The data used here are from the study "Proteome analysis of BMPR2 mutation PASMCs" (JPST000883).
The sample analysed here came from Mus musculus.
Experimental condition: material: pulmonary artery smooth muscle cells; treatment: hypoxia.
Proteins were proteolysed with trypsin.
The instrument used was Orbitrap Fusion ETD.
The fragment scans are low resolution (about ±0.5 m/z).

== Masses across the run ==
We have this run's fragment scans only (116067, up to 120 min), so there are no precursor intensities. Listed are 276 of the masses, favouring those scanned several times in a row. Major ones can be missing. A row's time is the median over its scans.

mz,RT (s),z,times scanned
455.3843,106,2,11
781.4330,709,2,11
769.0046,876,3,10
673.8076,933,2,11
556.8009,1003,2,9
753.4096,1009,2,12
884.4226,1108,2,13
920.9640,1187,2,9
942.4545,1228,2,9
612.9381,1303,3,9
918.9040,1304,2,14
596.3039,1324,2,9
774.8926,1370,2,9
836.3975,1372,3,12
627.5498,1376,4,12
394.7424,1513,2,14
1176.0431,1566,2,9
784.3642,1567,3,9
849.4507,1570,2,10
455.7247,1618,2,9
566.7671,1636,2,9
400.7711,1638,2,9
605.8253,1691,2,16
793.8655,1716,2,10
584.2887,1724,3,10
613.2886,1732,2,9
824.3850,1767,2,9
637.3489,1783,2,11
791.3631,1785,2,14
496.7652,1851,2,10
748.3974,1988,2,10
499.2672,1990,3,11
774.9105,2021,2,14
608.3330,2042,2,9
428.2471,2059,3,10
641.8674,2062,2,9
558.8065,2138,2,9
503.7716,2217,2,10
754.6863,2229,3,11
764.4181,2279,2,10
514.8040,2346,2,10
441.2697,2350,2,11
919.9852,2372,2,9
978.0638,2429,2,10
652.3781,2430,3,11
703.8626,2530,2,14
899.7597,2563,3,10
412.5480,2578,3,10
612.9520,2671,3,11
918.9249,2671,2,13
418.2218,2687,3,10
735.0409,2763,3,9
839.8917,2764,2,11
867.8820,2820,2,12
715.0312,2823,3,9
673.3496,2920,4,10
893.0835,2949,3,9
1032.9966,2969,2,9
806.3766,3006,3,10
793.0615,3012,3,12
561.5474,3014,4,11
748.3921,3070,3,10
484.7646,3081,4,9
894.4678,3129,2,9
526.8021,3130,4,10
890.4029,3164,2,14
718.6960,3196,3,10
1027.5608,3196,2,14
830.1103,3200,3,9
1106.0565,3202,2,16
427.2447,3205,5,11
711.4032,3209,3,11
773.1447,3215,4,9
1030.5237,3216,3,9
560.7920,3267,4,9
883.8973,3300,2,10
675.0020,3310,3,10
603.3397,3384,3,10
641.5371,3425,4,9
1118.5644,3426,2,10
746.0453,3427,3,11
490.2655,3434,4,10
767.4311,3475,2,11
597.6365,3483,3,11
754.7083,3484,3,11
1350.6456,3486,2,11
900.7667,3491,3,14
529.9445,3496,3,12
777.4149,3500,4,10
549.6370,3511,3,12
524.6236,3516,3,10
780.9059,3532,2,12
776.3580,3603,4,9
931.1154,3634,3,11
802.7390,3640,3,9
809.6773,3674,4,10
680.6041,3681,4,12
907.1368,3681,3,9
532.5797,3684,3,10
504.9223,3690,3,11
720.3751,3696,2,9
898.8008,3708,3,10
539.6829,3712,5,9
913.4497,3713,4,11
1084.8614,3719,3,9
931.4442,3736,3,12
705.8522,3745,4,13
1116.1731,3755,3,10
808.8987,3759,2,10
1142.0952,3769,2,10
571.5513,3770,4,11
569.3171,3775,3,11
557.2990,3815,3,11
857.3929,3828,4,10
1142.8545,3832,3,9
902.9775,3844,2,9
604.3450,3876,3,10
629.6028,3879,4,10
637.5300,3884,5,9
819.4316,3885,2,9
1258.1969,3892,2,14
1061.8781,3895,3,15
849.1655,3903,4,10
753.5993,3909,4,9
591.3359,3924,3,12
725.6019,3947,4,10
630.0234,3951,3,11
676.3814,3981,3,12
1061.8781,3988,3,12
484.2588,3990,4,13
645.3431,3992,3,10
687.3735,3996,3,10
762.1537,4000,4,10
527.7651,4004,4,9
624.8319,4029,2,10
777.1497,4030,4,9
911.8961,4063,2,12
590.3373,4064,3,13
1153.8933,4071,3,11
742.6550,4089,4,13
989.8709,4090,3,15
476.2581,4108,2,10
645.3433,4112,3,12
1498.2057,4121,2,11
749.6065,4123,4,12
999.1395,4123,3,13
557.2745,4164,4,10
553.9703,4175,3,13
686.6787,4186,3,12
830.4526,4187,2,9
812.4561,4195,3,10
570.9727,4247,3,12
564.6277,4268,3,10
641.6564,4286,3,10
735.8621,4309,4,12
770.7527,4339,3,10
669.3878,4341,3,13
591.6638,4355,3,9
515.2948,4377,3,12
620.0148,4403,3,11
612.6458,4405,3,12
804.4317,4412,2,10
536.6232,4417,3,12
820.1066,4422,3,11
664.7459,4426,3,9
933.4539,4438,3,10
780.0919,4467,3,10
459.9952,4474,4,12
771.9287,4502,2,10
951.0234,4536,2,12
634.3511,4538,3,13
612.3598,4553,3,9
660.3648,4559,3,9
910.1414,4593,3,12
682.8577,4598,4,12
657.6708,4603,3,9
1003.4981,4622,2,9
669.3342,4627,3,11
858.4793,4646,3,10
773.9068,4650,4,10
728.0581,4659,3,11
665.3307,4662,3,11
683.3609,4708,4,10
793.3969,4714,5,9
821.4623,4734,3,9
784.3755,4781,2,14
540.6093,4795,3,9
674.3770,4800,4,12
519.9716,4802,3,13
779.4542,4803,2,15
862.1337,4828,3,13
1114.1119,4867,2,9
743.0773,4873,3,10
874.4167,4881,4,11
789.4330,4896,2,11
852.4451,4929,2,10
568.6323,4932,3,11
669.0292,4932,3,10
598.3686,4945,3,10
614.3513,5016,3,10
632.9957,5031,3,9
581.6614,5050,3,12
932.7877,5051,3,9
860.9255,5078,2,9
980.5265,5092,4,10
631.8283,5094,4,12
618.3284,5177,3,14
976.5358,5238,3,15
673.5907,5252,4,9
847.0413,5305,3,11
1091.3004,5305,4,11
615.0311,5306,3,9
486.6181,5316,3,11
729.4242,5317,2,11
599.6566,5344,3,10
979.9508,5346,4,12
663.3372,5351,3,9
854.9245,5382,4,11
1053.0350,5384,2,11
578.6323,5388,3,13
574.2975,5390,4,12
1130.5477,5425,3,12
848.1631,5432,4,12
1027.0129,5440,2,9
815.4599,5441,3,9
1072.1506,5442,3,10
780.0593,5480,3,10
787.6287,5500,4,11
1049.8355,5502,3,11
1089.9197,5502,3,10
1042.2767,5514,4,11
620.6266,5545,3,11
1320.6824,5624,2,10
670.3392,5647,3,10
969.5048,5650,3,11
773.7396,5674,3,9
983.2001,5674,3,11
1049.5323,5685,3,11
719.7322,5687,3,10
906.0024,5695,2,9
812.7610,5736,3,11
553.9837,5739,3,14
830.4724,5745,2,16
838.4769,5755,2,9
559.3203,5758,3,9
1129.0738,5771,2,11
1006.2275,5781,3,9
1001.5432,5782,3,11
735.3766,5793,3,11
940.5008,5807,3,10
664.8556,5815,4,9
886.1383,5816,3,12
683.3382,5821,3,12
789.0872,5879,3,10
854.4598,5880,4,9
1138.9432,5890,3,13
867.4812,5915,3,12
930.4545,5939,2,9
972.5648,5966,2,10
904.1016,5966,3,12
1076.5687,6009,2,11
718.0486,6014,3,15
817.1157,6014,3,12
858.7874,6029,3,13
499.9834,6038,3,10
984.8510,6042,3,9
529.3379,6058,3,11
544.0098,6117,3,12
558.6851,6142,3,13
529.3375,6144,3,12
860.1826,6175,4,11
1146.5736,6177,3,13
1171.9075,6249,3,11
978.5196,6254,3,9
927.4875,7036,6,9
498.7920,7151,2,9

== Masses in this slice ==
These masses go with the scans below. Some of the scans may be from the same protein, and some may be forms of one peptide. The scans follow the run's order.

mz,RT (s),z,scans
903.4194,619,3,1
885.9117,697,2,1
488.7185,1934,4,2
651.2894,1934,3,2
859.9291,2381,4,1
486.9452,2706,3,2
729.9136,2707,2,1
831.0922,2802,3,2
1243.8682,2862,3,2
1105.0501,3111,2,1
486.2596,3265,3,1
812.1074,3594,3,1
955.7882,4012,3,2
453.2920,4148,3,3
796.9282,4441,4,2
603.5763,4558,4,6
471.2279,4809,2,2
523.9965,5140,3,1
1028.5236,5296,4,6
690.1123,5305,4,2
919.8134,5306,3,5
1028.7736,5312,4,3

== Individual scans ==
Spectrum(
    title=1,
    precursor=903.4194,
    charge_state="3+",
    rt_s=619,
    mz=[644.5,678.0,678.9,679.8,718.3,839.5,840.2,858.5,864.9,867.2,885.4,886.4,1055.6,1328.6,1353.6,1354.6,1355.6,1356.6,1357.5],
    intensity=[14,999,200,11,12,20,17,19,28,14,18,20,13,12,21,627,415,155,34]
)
Assignment: unidentified

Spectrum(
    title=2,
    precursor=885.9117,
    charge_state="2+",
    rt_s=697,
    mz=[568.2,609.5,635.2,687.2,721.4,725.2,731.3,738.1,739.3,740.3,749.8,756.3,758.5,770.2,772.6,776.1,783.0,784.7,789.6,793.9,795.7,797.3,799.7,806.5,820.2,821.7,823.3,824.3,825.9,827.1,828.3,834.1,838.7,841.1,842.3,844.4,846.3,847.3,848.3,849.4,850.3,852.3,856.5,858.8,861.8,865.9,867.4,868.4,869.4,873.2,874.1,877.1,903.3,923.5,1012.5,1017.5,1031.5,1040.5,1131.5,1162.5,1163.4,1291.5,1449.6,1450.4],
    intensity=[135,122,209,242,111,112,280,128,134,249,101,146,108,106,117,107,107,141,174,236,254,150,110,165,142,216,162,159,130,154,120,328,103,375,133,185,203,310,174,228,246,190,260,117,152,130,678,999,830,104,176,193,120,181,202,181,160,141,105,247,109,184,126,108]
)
Assignment: LAHSAEMYHYQHQR (prob. 0.99)
Source protein: Neural proliferation differentiation and control protein 1 (Npdc1, Q64322)
Ions assigned:
ion	m/z
y(4)	568.2
y(5)	731.3
y(6)	868.4
y(7)	1031.5
y(8)	1162.5
y(9)	1291.5
y(11)	1449.6
y(12)^2	793.9
b(7)	740.3
b(8)	903.3
b(9)	1040.5
a(9)	1012.5
precursor-18^2	877.1
y(8) isotope	1163.4
y(11) isotope	1450.4

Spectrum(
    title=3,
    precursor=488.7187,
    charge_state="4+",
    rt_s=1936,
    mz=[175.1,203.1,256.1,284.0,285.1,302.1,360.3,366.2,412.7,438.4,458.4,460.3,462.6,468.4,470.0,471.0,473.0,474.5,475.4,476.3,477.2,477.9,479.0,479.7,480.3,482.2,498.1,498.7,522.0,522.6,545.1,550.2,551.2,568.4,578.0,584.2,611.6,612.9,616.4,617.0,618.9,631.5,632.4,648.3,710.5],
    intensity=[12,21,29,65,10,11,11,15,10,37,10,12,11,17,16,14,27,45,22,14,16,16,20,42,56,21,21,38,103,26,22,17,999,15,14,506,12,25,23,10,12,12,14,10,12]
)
Assignment: DSVSAAWHTYDTDRDGR (prob. 0.99)
Source protein: Reticulocalbin-3 (Rcn3, Q8BH97)
Ions assigned:
ion	m/z
y(13)^3	522.0
y(14)^3	551.2
y(15)^3	584.2
b(2)	203.1

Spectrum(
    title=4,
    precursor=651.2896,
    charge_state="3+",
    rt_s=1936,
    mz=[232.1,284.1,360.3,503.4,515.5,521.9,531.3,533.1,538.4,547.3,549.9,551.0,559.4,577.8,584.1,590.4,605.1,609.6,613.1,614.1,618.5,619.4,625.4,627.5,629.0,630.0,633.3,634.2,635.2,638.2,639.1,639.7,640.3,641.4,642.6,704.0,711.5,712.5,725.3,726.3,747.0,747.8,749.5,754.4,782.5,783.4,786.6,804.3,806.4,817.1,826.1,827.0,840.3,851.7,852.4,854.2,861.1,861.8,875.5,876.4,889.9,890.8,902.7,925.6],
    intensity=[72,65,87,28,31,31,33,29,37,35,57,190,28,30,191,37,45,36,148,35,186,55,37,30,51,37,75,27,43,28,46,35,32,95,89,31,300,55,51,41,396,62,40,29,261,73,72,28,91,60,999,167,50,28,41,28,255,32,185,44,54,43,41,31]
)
Assignment: DSVSAAWHTYDTDRDGR (prob. 0.99)
Source protein: Reticulocalbin-3 (Rcn3, Q8BH97)
Ions assigned:
ion	m/z
y(2)	232.1
y(4)	503.4
y(6)^2	360.3
y(9)^2	549.9
y(11)^2	711.5
y(12)^2	747.0
y(13)^2	782.5
y(14)^2	826.1
y(15)^2	875.5
y(15)^3	584.1
y(16)^3	613.1
b(6)	531.3
b(8)	854.2
b(15)^2	861.1
b(10)-18^2 or y(14)^3	551.0
y(10)^2 or y(5)	618.5

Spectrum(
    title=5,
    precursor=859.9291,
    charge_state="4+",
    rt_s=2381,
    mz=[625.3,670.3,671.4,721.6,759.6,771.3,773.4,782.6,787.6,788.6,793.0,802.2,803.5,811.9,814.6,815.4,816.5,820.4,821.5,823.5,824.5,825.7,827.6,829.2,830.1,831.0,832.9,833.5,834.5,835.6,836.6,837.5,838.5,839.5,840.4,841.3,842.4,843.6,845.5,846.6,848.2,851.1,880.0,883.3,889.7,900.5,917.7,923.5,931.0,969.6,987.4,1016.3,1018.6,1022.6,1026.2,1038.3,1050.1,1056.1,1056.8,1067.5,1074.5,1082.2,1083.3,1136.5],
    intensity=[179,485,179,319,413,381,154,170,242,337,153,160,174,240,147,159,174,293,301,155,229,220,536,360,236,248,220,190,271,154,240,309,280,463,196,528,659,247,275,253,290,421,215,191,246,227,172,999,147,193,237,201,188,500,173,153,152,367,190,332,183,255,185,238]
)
Assignment: LKVSWENPSPEKPSAPESAQLSSSETPEATPR (prob. 0.90)
Source protein: Pleckstrin homology domain-containing family O member 2 (Plekho2, Q8K124)
Ions assigned:
ion	m/z
y(6)	670.3
y(7)	771.3
y(8)	900.5
y(9)	987.4
y(10)	1074.5
y(16)^2	845.5
b(20)^2	1082.2
b(21)^3	759.6
b(22)^3	788.6
b(26)^3	923.5
b(29)^3	1022.6
b(30)^3	1056.1
y(6) isotope	671.4

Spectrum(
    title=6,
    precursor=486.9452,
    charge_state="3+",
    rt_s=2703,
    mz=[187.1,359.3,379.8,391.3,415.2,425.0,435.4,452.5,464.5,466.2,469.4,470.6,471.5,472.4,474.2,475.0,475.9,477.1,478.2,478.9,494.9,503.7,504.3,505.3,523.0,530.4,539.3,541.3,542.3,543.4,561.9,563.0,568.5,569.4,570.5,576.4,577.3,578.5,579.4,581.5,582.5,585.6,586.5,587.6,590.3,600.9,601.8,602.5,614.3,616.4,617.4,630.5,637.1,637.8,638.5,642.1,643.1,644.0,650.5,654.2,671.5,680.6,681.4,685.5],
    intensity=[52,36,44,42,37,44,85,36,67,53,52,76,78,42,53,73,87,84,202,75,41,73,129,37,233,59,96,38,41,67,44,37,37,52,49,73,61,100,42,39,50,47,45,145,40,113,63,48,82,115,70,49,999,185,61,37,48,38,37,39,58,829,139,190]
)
Assignment: VSVEPDKSLIFPK (prob. 0.99)
Source protein: Oncostatin-M-specific receptor subunit beta (Osmr, O70458)
Ions assigned:
ion	m/z
y(3)	391.3
y(4)	504.3
y(9)^2	523.0
y(10)^2	587.6
y(11)^2	637.1
y(12)^2	680.6
b(2)	187.1
b(4)	415.2
b(9)^2	478.2
y(10)-18^2	578.5
y(4) isotope	505.3

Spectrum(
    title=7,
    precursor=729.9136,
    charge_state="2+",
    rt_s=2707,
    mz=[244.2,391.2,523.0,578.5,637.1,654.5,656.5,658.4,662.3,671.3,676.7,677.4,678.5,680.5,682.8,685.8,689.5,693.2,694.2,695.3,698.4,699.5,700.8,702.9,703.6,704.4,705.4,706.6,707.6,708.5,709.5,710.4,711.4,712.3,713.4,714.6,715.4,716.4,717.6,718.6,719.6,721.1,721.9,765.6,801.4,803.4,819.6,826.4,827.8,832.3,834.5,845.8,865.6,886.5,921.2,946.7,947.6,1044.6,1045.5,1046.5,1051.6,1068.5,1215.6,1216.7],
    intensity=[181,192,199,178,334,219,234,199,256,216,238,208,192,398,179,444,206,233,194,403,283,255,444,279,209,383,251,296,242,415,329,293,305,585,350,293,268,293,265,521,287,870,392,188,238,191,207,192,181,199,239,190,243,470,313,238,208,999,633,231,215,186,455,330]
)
The same neutral mass as scan 6, at another charge and at about the same time. Recurring here: scan 6's y(3), y(9)^2, y(11)^2 and y(12)^2.
Assignment: VSVEPDKSLIFPK (prob. 0.99)
Source protein: Oncostatin-M-specific receptor subunit beta (Osmr, O70458)
Ions assigned:
ion	m/z
y(2)	244.2
y(3)	391.2
y(6)	704.4
y(7)	832.3
y(9)	1044.6
y(9)^2	523.0
y(11)^2	637.1
y(12)^2	680.5
b(10)	1068.5
b(11)	1215.6
b(10)-17	1051.6
precursor-18^2	721.1
y(9) isotope	1045.5
b(11) isotope	1216.7

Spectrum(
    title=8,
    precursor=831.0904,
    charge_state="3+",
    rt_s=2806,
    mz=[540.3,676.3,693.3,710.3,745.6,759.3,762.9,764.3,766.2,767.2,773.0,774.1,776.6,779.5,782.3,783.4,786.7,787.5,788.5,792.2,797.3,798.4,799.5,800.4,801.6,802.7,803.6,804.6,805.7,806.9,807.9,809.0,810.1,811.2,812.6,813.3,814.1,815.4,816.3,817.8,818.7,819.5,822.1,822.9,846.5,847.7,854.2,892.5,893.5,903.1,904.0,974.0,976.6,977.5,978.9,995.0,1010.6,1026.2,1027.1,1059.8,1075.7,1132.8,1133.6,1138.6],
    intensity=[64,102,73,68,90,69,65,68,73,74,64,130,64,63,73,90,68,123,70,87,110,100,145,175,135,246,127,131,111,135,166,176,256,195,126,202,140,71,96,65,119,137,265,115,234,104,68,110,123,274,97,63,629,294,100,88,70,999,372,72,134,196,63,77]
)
Assignment: LNNVVFLSDTGTNINC[+57.0215]QATKGPK (prob. 0.90)
Source protein: Oncostatin-M-specific receptor subunit beta (Osmr, O70458)
Ions assigned:
ion	m/z
y(14)^2	745.6
y(16)^2	846.5
y(17)^2	903.1
y(18)^2	976.6
y(19)^2	1026.2
y(20)^2	1075.7
y(21)^2	1132.8
b(5)	540.3
b(7)	800.4

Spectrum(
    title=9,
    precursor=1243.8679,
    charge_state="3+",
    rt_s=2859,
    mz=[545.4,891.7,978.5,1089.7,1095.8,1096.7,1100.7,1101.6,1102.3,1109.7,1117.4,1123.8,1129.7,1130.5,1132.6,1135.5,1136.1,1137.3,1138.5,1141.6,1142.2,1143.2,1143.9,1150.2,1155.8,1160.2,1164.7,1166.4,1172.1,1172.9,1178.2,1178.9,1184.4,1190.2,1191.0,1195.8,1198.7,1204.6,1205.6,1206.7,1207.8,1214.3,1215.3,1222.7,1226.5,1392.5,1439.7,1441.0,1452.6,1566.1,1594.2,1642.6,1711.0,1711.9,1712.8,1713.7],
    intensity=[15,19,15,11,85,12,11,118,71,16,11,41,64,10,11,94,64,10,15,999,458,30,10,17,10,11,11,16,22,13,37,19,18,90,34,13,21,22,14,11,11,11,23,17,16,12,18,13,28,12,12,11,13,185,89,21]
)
Assignment: NPVTKSEC[+57.0215]C[+57.0215]C[+57.0215]DGGRGWGPHC[+57.0215]EIC[+57.0215]PFEGTVAYK with an M+1 precursor (prob. 0.55)
Source protein: Fibrillin-1 (Fbn1, Q61554), if the peptide is right
Ions assigned:
ion	m/z
y(19)-18^2	1123.8

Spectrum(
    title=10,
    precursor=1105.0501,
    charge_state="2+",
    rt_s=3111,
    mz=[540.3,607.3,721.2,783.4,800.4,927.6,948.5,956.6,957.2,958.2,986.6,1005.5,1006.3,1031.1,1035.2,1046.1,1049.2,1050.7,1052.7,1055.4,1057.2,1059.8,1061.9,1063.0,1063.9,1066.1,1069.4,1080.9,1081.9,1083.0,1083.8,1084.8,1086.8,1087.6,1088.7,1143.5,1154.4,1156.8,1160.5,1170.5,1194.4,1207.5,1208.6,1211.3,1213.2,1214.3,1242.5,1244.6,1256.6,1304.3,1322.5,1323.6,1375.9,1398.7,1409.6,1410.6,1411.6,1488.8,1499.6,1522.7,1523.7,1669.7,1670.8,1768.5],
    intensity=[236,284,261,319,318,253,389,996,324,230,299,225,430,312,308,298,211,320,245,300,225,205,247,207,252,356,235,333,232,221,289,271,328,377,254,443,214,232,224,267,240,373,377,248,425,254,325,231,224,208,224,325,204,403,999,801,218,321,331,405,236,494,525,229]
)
Assignment: LNNVVFLSDTGTNINC[+57.0215]QATK (prob. 0.99)
Source protein: Oncostatin-M-specific receptor subunit beta (Osmr, O70458)
Ions assigned:
ion	m/z
y(5)	607.3
y(6)	721.2
y(8)	948.5
y(11)	1207.5
y(12)	1322.5
y(13)	1409.6
y(14)	1522.7
y(15)	1669.7
b(5)	540.3
b(7)	800.4
b(11)	1160.5
b(14)	1488.8
b(7)-17	783.4
b(12)-17	1244.6
y(13) isotope	1410.6
y(14) isotope	1523.7
y(15) isotope	1670.8

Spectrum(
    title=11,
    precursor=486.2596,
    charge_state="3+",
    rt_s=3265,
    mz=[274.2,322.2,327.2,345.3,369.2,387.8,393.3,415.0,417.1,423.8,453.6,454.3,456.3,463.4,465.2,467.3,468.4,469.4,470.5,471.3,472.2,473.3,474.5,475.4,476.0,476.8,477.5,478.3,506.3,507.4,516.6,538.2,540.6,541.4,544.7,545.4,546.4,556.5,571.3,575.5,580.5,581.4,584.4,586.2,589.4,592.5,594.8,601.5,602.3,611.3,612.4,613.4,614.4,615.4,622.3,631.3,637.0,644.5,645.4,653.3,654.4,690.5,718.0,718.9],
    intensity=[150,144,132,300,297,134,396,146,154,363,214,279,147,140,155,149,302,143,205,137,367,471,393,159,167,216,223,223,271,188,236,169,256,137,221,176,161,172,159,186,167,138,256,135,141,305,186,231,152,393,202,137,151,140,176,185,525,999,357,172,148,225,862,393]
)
Assignment: ALALLEDEEQAVR (prob. 0.99)
Source protein: Extended synaptotagmin-2 (Esyt2, Q3TZZ7)
Ions assigned:
ion	m/z
y(2)	274.2
y(3)	345.3
y(4)	473.3
y(7)^2	423.8
y(10)^2	601.5
y(11)^2	637.0
b(4)	369.2
b(6)	611.3
b(11)^2	592.5
b(6) isotope	612.4

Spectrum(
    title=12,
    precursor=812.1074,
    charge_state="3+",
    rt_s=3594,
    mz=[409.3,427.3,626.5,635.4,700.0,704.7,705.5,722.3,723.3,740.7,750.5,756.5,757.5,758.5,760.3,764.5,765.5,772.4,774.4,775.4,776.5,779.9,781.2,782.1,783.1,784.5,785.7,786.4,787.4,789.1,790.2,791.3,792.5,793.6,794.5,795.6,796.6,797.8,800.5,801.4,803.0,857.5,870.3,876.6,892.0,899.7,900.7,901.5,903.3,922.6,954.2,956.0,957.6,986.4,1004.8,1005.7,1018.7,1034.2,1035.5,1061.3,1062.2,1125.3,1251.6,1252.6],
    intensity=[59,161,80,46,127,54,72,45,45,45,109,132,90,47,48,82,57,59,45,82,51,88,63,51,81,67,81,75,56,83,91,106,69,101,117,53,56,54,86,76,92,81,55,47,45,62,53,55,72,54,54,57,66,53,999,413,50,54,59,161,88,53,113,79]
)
Assignment: GQKIPIFSAAGLPHNEIAAQICR (prob. 0.99)
Source protein: V-type proton ATPase subunit B, brain isoform (Atp6v1b2, P62814) (or a close relative)
Ions assigned:
ion	m/z
y(7)	774.4
y(11)	1251.6
y(11)^2	626.5
y(17)^2	899.7
y(18)^2	956.0
y(19)^2	1004.8
y(20)^2	1061.3
y(21)^2	1125.3
y(21)^3	750.5
b(4)	427.3
b(7)	784.5
b(4)-18	409.3
y(7)-18 or a(7)	756.5
y(11) isotope	1252.6

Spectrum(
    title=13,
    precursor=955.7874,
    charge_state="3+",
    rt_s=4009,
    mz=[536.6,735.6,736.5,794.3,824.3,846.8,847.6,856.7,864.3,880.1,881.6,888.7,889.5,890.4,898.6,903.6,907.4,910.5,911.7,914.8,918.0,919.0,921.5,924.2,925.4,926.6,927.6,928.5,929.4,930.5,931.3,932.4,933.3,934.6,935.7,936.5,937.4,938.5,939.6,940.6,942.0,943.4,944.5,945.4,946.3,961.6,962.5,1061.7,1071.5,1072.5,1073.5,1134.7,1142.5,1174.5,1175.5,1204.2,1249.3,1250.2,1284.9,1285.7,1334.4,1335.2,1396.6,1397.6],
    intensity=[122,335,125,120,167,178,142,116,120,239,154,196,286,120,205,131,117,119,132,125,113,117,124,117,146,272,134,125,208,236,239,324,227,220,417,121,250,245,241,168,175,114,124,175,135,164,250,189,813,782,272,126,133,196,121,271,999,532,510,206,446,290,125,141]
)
Assignment: WSDWTQKEFSTPETAPSQALDVWR (prob. 0.90)
Source protein: Oncostatin-M-specific receptor subunit beta (Osmr, O70458)
Ions assigned:
ion	m/z
y(9)	1071.5
y(10)	1142.5
y(13)^2	735.6
b(7)	932.4
b(8)	1061.7
b(11)	1396.6
b(7) isotope	933.3

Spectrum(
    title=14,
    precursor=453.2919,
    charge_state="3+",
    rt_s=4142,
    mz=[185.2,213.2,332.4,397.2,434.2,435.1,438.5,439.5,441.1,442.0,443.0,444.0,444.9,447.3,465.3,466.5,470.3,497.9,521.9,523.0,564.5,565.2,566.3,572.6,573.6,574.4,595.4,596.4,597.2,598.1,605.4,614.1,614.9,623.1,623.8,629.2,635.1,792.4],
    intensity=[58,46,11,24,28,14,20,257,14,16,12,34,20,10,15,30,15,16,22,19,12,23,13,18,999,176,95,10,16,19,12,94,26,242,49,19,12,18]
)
Assignment: IVTLFWKPLLK (prob. 0.99)
Source protein: Oncostatin-M-specific receptor subunit beta (Osmr, O70458)
Ions assigned:
ion	m/z
y(7)^2	466.5
y(9)^2	573.6
y(10)^2	623.1
b(2)	213.2
y(10)-18^2	614.1
a(2)	185.2

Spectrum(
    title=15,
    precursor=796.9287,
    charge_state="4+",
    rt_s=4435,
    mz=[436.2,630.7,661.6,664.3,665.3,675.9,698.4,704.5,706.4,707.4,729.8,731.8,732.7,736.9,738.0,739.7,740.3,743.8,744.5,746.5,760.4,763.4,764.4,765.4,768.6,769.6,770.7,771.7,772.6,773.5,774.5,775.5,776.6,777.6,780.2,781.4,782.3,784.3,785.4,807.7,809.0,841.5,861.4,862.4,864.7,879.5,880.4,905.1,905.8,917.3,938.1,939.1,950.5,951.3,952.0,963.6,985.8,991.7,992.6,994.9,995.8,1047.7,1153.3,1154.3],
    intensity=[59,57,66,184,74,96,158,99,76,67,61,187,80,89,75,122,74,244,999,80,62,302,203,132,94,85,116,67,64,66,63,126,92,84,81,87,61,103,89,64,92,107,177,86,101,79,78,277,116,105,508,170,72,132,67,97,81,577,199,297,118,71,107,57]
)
Assignment: VIPELN[+0.9840]GKLTGMAFRVPTPNVSVVDLTC[+57.0215]R (prob. 0.45); VIPELNGKLTGMAFRVPTPN[+0.9840]VSVVDLTC[+57.0215]R (prob. 0.05)
The peaks do not settle the modification site.
Source protein: Glyceraldehyde-3-phosphate dehydrogenase (Gapdh, P16858), if the peptide is right
Ions assigned for the leading candidate:
ion	m/z
y(3)	436.2
y(5)	664.3
y(6)	763.4
y(27)^3	991.7
b(14)^2	736.9
b(16)^2	864.7
b(18)^2	963.6
b(7)-18	706.4
b(22)-18^2	1153.3
y(5) isotope	665.3

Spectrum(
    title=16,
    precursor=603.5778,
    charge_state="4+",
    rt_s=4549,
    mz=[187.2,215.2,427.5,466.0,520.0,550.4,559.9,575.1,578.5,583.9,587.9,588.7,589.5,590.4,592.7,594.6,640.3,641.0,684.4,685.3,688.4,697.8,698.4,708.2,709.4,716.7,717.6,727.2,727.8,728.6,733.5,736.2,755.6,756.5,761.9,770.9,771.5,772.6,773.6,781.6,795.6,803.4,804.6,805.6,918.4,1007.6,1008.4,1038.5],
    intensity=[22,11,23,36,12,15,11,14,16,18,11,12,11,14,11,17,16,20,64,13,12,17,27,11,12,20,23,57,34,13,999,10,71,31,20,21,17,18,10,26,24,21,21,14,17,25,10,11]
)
Assignment: not identified

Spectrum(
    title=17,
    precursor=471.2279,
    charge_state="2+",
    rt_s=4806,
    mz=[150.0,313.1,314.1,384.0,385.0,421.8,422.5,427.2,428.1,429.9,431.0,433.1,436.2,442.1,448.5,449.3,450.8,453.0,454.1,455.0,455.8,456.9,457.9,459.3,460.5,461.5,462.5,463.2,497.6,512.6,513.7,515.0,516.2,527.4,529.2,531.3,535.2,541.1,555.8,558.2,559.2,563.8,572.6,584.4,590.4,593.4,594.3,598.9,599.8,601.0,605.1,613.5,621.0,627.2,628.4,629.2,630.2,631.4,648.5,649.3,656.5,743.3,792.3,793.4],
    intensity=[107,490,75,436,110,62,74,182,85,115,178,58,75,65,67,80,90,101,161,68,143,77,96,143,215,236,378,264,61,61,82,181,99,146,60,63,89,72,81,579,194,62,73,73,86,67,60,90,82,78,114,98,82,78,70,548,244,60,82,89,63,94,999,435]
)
Assignment: VVDLMAYM (prob. 0.99)
Source protein: Glyceraldehyde-3-phosphate dehydrogenase (Gapdh, P16858)
Ions assigned:
ion	m/z
y(1)	150.0
y(2)	313.1
y(3)	384.0
y(4)	515.0
y(6)	743.3
b(3)	314.1
b(4)	427.2
b(5)	558.2
b(6)	629.2
b(7)	792.3
precursor-18^2	462.5
y(3) isotope	385.0
b(5) isotope	559.2
b(6) isotope	630.2
b(7) isotope	793.4

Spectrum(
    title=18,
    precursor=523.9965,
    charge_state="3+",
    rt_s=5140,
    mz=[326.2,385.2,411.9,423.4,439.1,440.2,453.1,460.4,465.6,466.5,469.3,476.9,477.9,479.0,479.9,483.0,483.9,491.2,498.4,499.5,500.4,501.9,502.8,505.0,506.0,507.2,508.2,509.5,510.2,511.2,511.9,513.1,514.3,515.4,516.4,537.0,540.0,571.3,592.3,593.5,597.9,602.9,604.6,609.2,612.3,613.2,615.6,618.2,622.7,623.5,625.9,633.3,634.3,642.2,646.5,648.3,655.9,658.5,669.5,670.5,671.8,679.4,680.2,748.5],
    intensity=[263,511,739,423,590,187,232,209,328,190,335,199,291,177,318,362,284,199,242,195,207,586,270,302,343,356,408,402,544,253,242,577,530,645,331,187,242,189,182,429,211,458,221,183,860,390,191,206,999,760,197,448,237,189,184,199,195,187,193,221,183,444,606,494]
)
Assignment: LVLPPLDPLNLPLR (prob. 0.99)
Source protein: Superkiller complex protein 2 (Skic2, Q6NZR5)
Ions assigned:
ion	m/z
y(3)	385.2
y(4)	498.4
y(5)	612.3
y(7)^2	411.9
y(8)^2	469.3
y(12)^2	679.4
b(3)	326.2
b(7)	748.5
b(9)^2	479.9
b(10)^2	537.0
b(11)^2	593.5
b(8)^2 or b(4)	423.4
y(5) isotope	613.2

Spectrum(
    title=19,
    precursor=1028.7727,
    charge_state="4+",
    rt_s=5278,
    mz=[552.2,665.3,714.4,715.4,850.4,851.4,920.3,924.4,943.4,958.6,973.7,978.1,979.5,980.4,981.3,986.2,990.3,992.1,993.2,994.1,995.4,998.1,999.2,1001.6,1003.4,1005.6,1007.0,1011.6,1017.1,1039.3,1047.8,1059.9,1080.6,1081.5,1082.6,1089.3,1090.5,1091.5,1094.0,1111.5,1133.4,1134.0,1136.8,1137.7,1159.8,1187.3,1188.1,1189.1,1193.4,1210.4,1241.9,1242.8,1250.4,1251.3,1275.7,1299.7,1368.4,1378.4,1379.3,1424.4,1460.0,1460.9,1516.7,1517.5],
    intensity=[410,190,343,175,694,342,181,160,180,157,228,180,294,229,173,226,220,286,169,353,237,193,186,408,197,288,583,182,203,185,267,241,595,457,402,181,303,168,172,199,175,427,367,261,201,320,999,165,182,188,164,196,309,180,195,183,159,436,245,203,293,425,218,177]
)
Assignment: N[+0.9840]GSITQIPILTMPNDDITHPIPDLTGYITEGQIYVDR (prob. 0.35); NGSITQIPILTMPNDDITHPIPDLTGYITEGQIYVDR with an M+1 precursor (prob. 0.30); NGSITQIPILTMPN[+0.9840]DDITHPIPDLTGYITEGQIYVDR (prob. 0.15)
Source protein: V-type proton ATPase subunit B, brain isoform (Atp6v1b2, P62814), if the peptide is right
Ions assigned for the leading candidate:
ion	m/z
y(4)	552.2
y(5)	665.3
y(7)	850.4
y(8)	979.5
y(9)	1080.6
y(19)^2	1094.0
y(26)^3	992.1
y(30)^3	1133.4
b(21)^2	1136.8
b(24)^2	1299.7
b(28)^2	1516.7
y(7) isotope	851.4
y(8) isotope	980.4
y(9) isotope	1081.5

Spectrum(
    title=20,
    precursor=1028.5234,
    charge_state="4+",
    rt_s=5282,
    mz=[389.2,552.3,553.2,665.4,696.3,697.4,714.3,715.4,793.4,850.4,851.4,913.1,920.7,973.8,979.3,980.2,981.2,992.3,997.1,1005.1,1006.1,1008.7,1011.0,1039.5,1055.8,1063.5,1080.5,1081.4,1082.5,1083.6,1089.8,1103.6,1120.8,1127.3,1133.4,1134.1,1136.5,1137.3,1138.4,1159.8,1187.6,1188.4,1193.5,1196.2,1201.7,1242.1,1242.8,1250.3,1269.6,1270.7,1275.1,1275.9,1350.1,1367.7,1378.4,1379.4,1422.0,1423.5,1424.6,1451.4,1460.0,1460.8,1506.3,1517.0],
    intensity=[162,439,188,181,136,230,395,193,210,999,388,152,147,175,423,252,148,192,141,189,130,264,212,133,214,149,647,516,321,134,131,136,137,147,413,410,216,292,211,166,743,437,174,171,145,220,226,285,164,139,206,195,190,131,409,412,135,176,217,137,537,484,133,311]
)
Assignment: NGSITQIPILTMPNDDITHPIPDLTGYITEGQIYVDR (prob. 0.90)
Source protein: V-type proton ATPase subunit B, brain isoform (Atp6v1b2, P62814)
Ions assigned:
ion	m/z
y(3)	389.2
y(4)	552.3
y(5)	665.4
y(6)	793.4
y(7)	850.4
y(8)	979.3
y(9)	1080.5
y(10)	1193.5
y(16)^2	920.7
y(25)^2	1422.0
y(30)^3	1133.4
b(7)	714.3
b(12)	1269.6
b(21)^2	1136.5
b(23)^2	1242.8
b(26)^2	1378.4
b(27)^2	1460.0
b(7)-18	696.3
b(7)-17	697.4
y(9)-17 or y(28)^3	1063.5
y(4) isotope	553.2
b(7) isotope	715.4
y(7) isotope	851.4
y(8) isotope	980.2
y(9) isotope	1081.4
b(12) isotope	1270.7

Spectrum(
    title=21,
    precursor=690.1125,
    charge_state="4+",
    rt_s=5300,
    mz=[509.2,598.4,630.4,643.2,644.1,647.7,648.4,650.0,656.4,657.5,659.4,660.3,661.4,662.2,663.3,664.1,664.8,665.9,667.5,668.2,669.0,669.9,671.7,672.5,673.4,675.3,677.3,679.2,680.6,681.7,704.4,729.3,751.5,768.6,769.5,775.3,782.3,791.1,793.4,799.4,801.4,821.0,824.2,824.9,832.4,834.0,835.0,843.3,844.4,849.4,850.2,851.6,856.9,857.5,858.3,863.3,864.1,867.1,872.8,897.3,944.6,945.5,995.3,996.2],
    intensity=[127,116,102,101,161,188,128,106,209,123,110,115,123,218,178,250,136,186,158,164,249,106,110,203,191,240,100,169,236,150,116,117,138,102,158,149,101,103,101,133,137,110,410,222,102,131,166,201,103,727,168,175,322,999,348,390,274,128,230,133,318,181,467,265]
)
Assignment: AVVGEEALTSDDLLYLEFLQKFEK (prob. 0.90)
Source protein: V-type proton ATPase subunit B, brain isoform (Atp6v1b2, P62814)
Ions assigned:
ion	m/z
y(15)^2	944.6
y(16)^2	995.3
y(22)^3	863.3
b(7)	656.4
b(8)	769.5

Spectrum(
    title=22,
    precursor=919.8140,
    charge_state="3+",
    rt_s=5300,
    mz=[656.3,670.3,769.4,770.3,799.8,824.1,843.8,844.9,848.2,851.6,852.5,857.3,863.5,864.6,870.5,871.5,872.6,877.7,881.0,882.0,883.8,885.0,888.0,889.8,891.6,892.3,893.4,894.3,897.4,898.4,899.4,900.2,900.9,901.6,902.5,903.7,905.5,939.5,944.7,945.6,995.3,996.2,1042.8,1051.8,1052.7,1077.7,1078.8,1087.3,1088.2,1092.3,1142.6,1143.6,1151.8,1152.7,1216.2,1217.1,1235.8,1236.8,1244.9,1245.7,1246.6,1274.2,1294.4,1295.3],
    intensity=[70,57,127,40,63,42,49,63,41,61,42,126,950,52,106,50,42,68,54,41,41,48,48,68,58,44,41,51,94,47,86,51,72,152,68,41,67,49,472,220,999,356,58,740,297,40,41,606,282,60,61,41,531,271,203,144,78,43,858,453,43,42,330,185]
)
The same neutral mass as scan 21, at another charge and at about the same time. The peaks in common include scan 21's b(7), b(8), y(15)^2, y(16)^2 and y(22)^3.
Assignment: AVVGEEALTSDDLLYLEFLQKFEK (prob. 0.90)
Source protein: V-type proton ATPase subunit B, brain isoform (Atp6v1b2, P62814)
Ions assigned:
ion	m/z
y(15)^2	944.7
y(16)^2	995.3
y(17)^2	1051.8
y(18)^2	1087.3
y(19)^2	1151.8
y(20)^2	1216.2
y(21)^2	1244.9
y(22)^2	1294.4
y(22)^3	863.5
b(7)	656.3
b(8)	769.4
b(9)	870.5
b(8) isotope	770.3
b(9) isotope	871.5

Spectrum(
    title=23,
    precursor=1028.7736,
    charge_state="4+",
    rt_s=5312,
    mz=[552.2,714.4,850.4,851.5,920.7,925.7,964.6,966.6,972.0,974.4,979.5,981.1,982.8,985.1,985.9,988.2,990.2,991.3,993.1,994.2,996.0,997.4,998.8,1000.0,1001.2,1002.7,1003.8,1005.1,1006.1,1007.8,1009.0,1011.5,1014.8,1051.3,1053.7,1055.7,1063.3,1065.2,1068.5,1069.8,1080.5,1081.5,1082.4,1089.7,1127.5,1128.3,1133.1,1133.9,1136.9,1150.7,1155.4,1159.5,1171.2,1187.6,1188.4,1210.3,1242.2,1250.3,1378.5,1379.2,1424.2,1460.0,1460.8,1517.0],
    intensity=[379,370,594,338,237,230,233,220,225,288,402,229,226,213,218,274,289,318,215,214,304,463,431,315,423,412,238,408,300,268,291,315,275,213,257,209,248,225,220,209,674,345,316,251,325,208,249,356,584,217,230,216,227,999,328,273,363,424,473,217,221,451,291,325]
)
Assignment: NGSITQIPILTMPNDDITHPIPDLTGYITEGQIYVDR with an M+1 precursor (prob. 0.60)
Source protein: V-type proton ATPase subunit B, brain isoform (Atp6v1b2, P62814), if the peptide is right
Ions assigned:
ion	m/z
y(4)	552.2
y(7)	850.4
y(8)	979.5
y(9)	1080.5
y(16)^2	920.7
y(31)^3	1171.2
b(7)	714.4
b(21)^2	1136.9
b(26)^2	1378.5
b(27)^2	1460.0
y(7) isotope	851.5
y(9) isotope	1081.5

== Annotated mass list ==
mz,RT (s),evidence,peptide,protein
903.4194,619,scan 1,unknown,-
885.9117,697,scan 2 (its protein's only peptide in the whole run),LAHSAEMYHYQHQR,Npdc1 (rests on one peptide)
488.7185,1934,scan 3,DSVSAAWHTYDTDRDGR,Rcn3
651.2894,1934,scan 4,DSVSAAWHTYDTDRDGR,Rcn3
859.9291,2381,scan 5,LKVSWENPSPEKPSAPESAQLSSSETPEATPR,Plekho2
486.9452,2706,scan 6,VSVEPDKSLIFPK,Osmr
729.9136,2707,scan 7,VSVEPDKSLIFPK,Osmr
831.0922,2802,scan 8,LNNVVFLSDTGTNINC[+57.0215]QATKGPK,Osmr
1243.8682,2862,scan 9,NPVTKSEC[+57.0215]C[+57.0215]C[+57.0215]DGGRGWGPHC[+57.0215]EIC[+57.0215]PFEGTVAYK with an M+1 precursor (uncertain),"Fbn1, if the peptide is right"
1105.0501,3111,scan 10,LNNVVFLSDTGTNINC[+57.0215]QATK,Osmr
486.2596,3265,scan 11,ALALLEDEEQAVR,Esyt2
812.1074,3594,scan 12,GQKIPIFSAAGLPHNEIAAQICR,Atp6v1b2 (or a close relative)
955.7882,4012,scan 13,WSDWTQKEFSTPETAPSQALDVWR,Osmr
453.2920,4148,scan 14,IVTLFWKPLLK,Osmr
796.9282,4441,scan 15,VIPELN[+0.9840]GKLTGMAFRVPTPNVSVVDLTC[+57.0215]R (only a guess),"Gapdh, if the peptide is right"
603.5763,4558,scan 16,unknown,-
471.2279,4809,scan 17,VVDLMAYM,Gapdh
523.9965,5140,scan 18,LVLPPLDPLNLPLR,Skic2
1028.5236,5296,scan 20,NGSITQIPILTMPNDDITHPIPDLTGYITEGQIYVDR,Atp6v1b2
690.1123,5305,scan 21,AVVGEEALTSDDLLYLEFLQKFEK,Atp6v1b2
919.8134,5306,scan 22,AVVGEEALTSDDLLYLEFLQKFEK,Atp6v1b2
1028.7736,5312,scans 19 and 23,NGSITQIPILTMPNDDITHPIPDLTGYITEGQIYVDR with an M+1 precursor (uncertain),"Atp6v1b2, if the peptide is right"

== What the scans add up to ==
- Scans 6, 7, 8, 10, 13 and 14: 5 peptides of Oncostatin-M-specific receptor subunit beta (Osmr, O70458). These scans cover residues 141-153, 199-221, 412-435 and 445-455 of its 971 residues.
- Scans 12, 20, 21 and 22: 3 peptides of V-type proton ATPase subunit B, brain isoform (Atp6v1b2, P62814). These scans cover residues 186-208, 345-381 and 437-460 of its 511 residues. 1 of the peptides could also come from a close relative. Scans 19 and 23 may belong here too.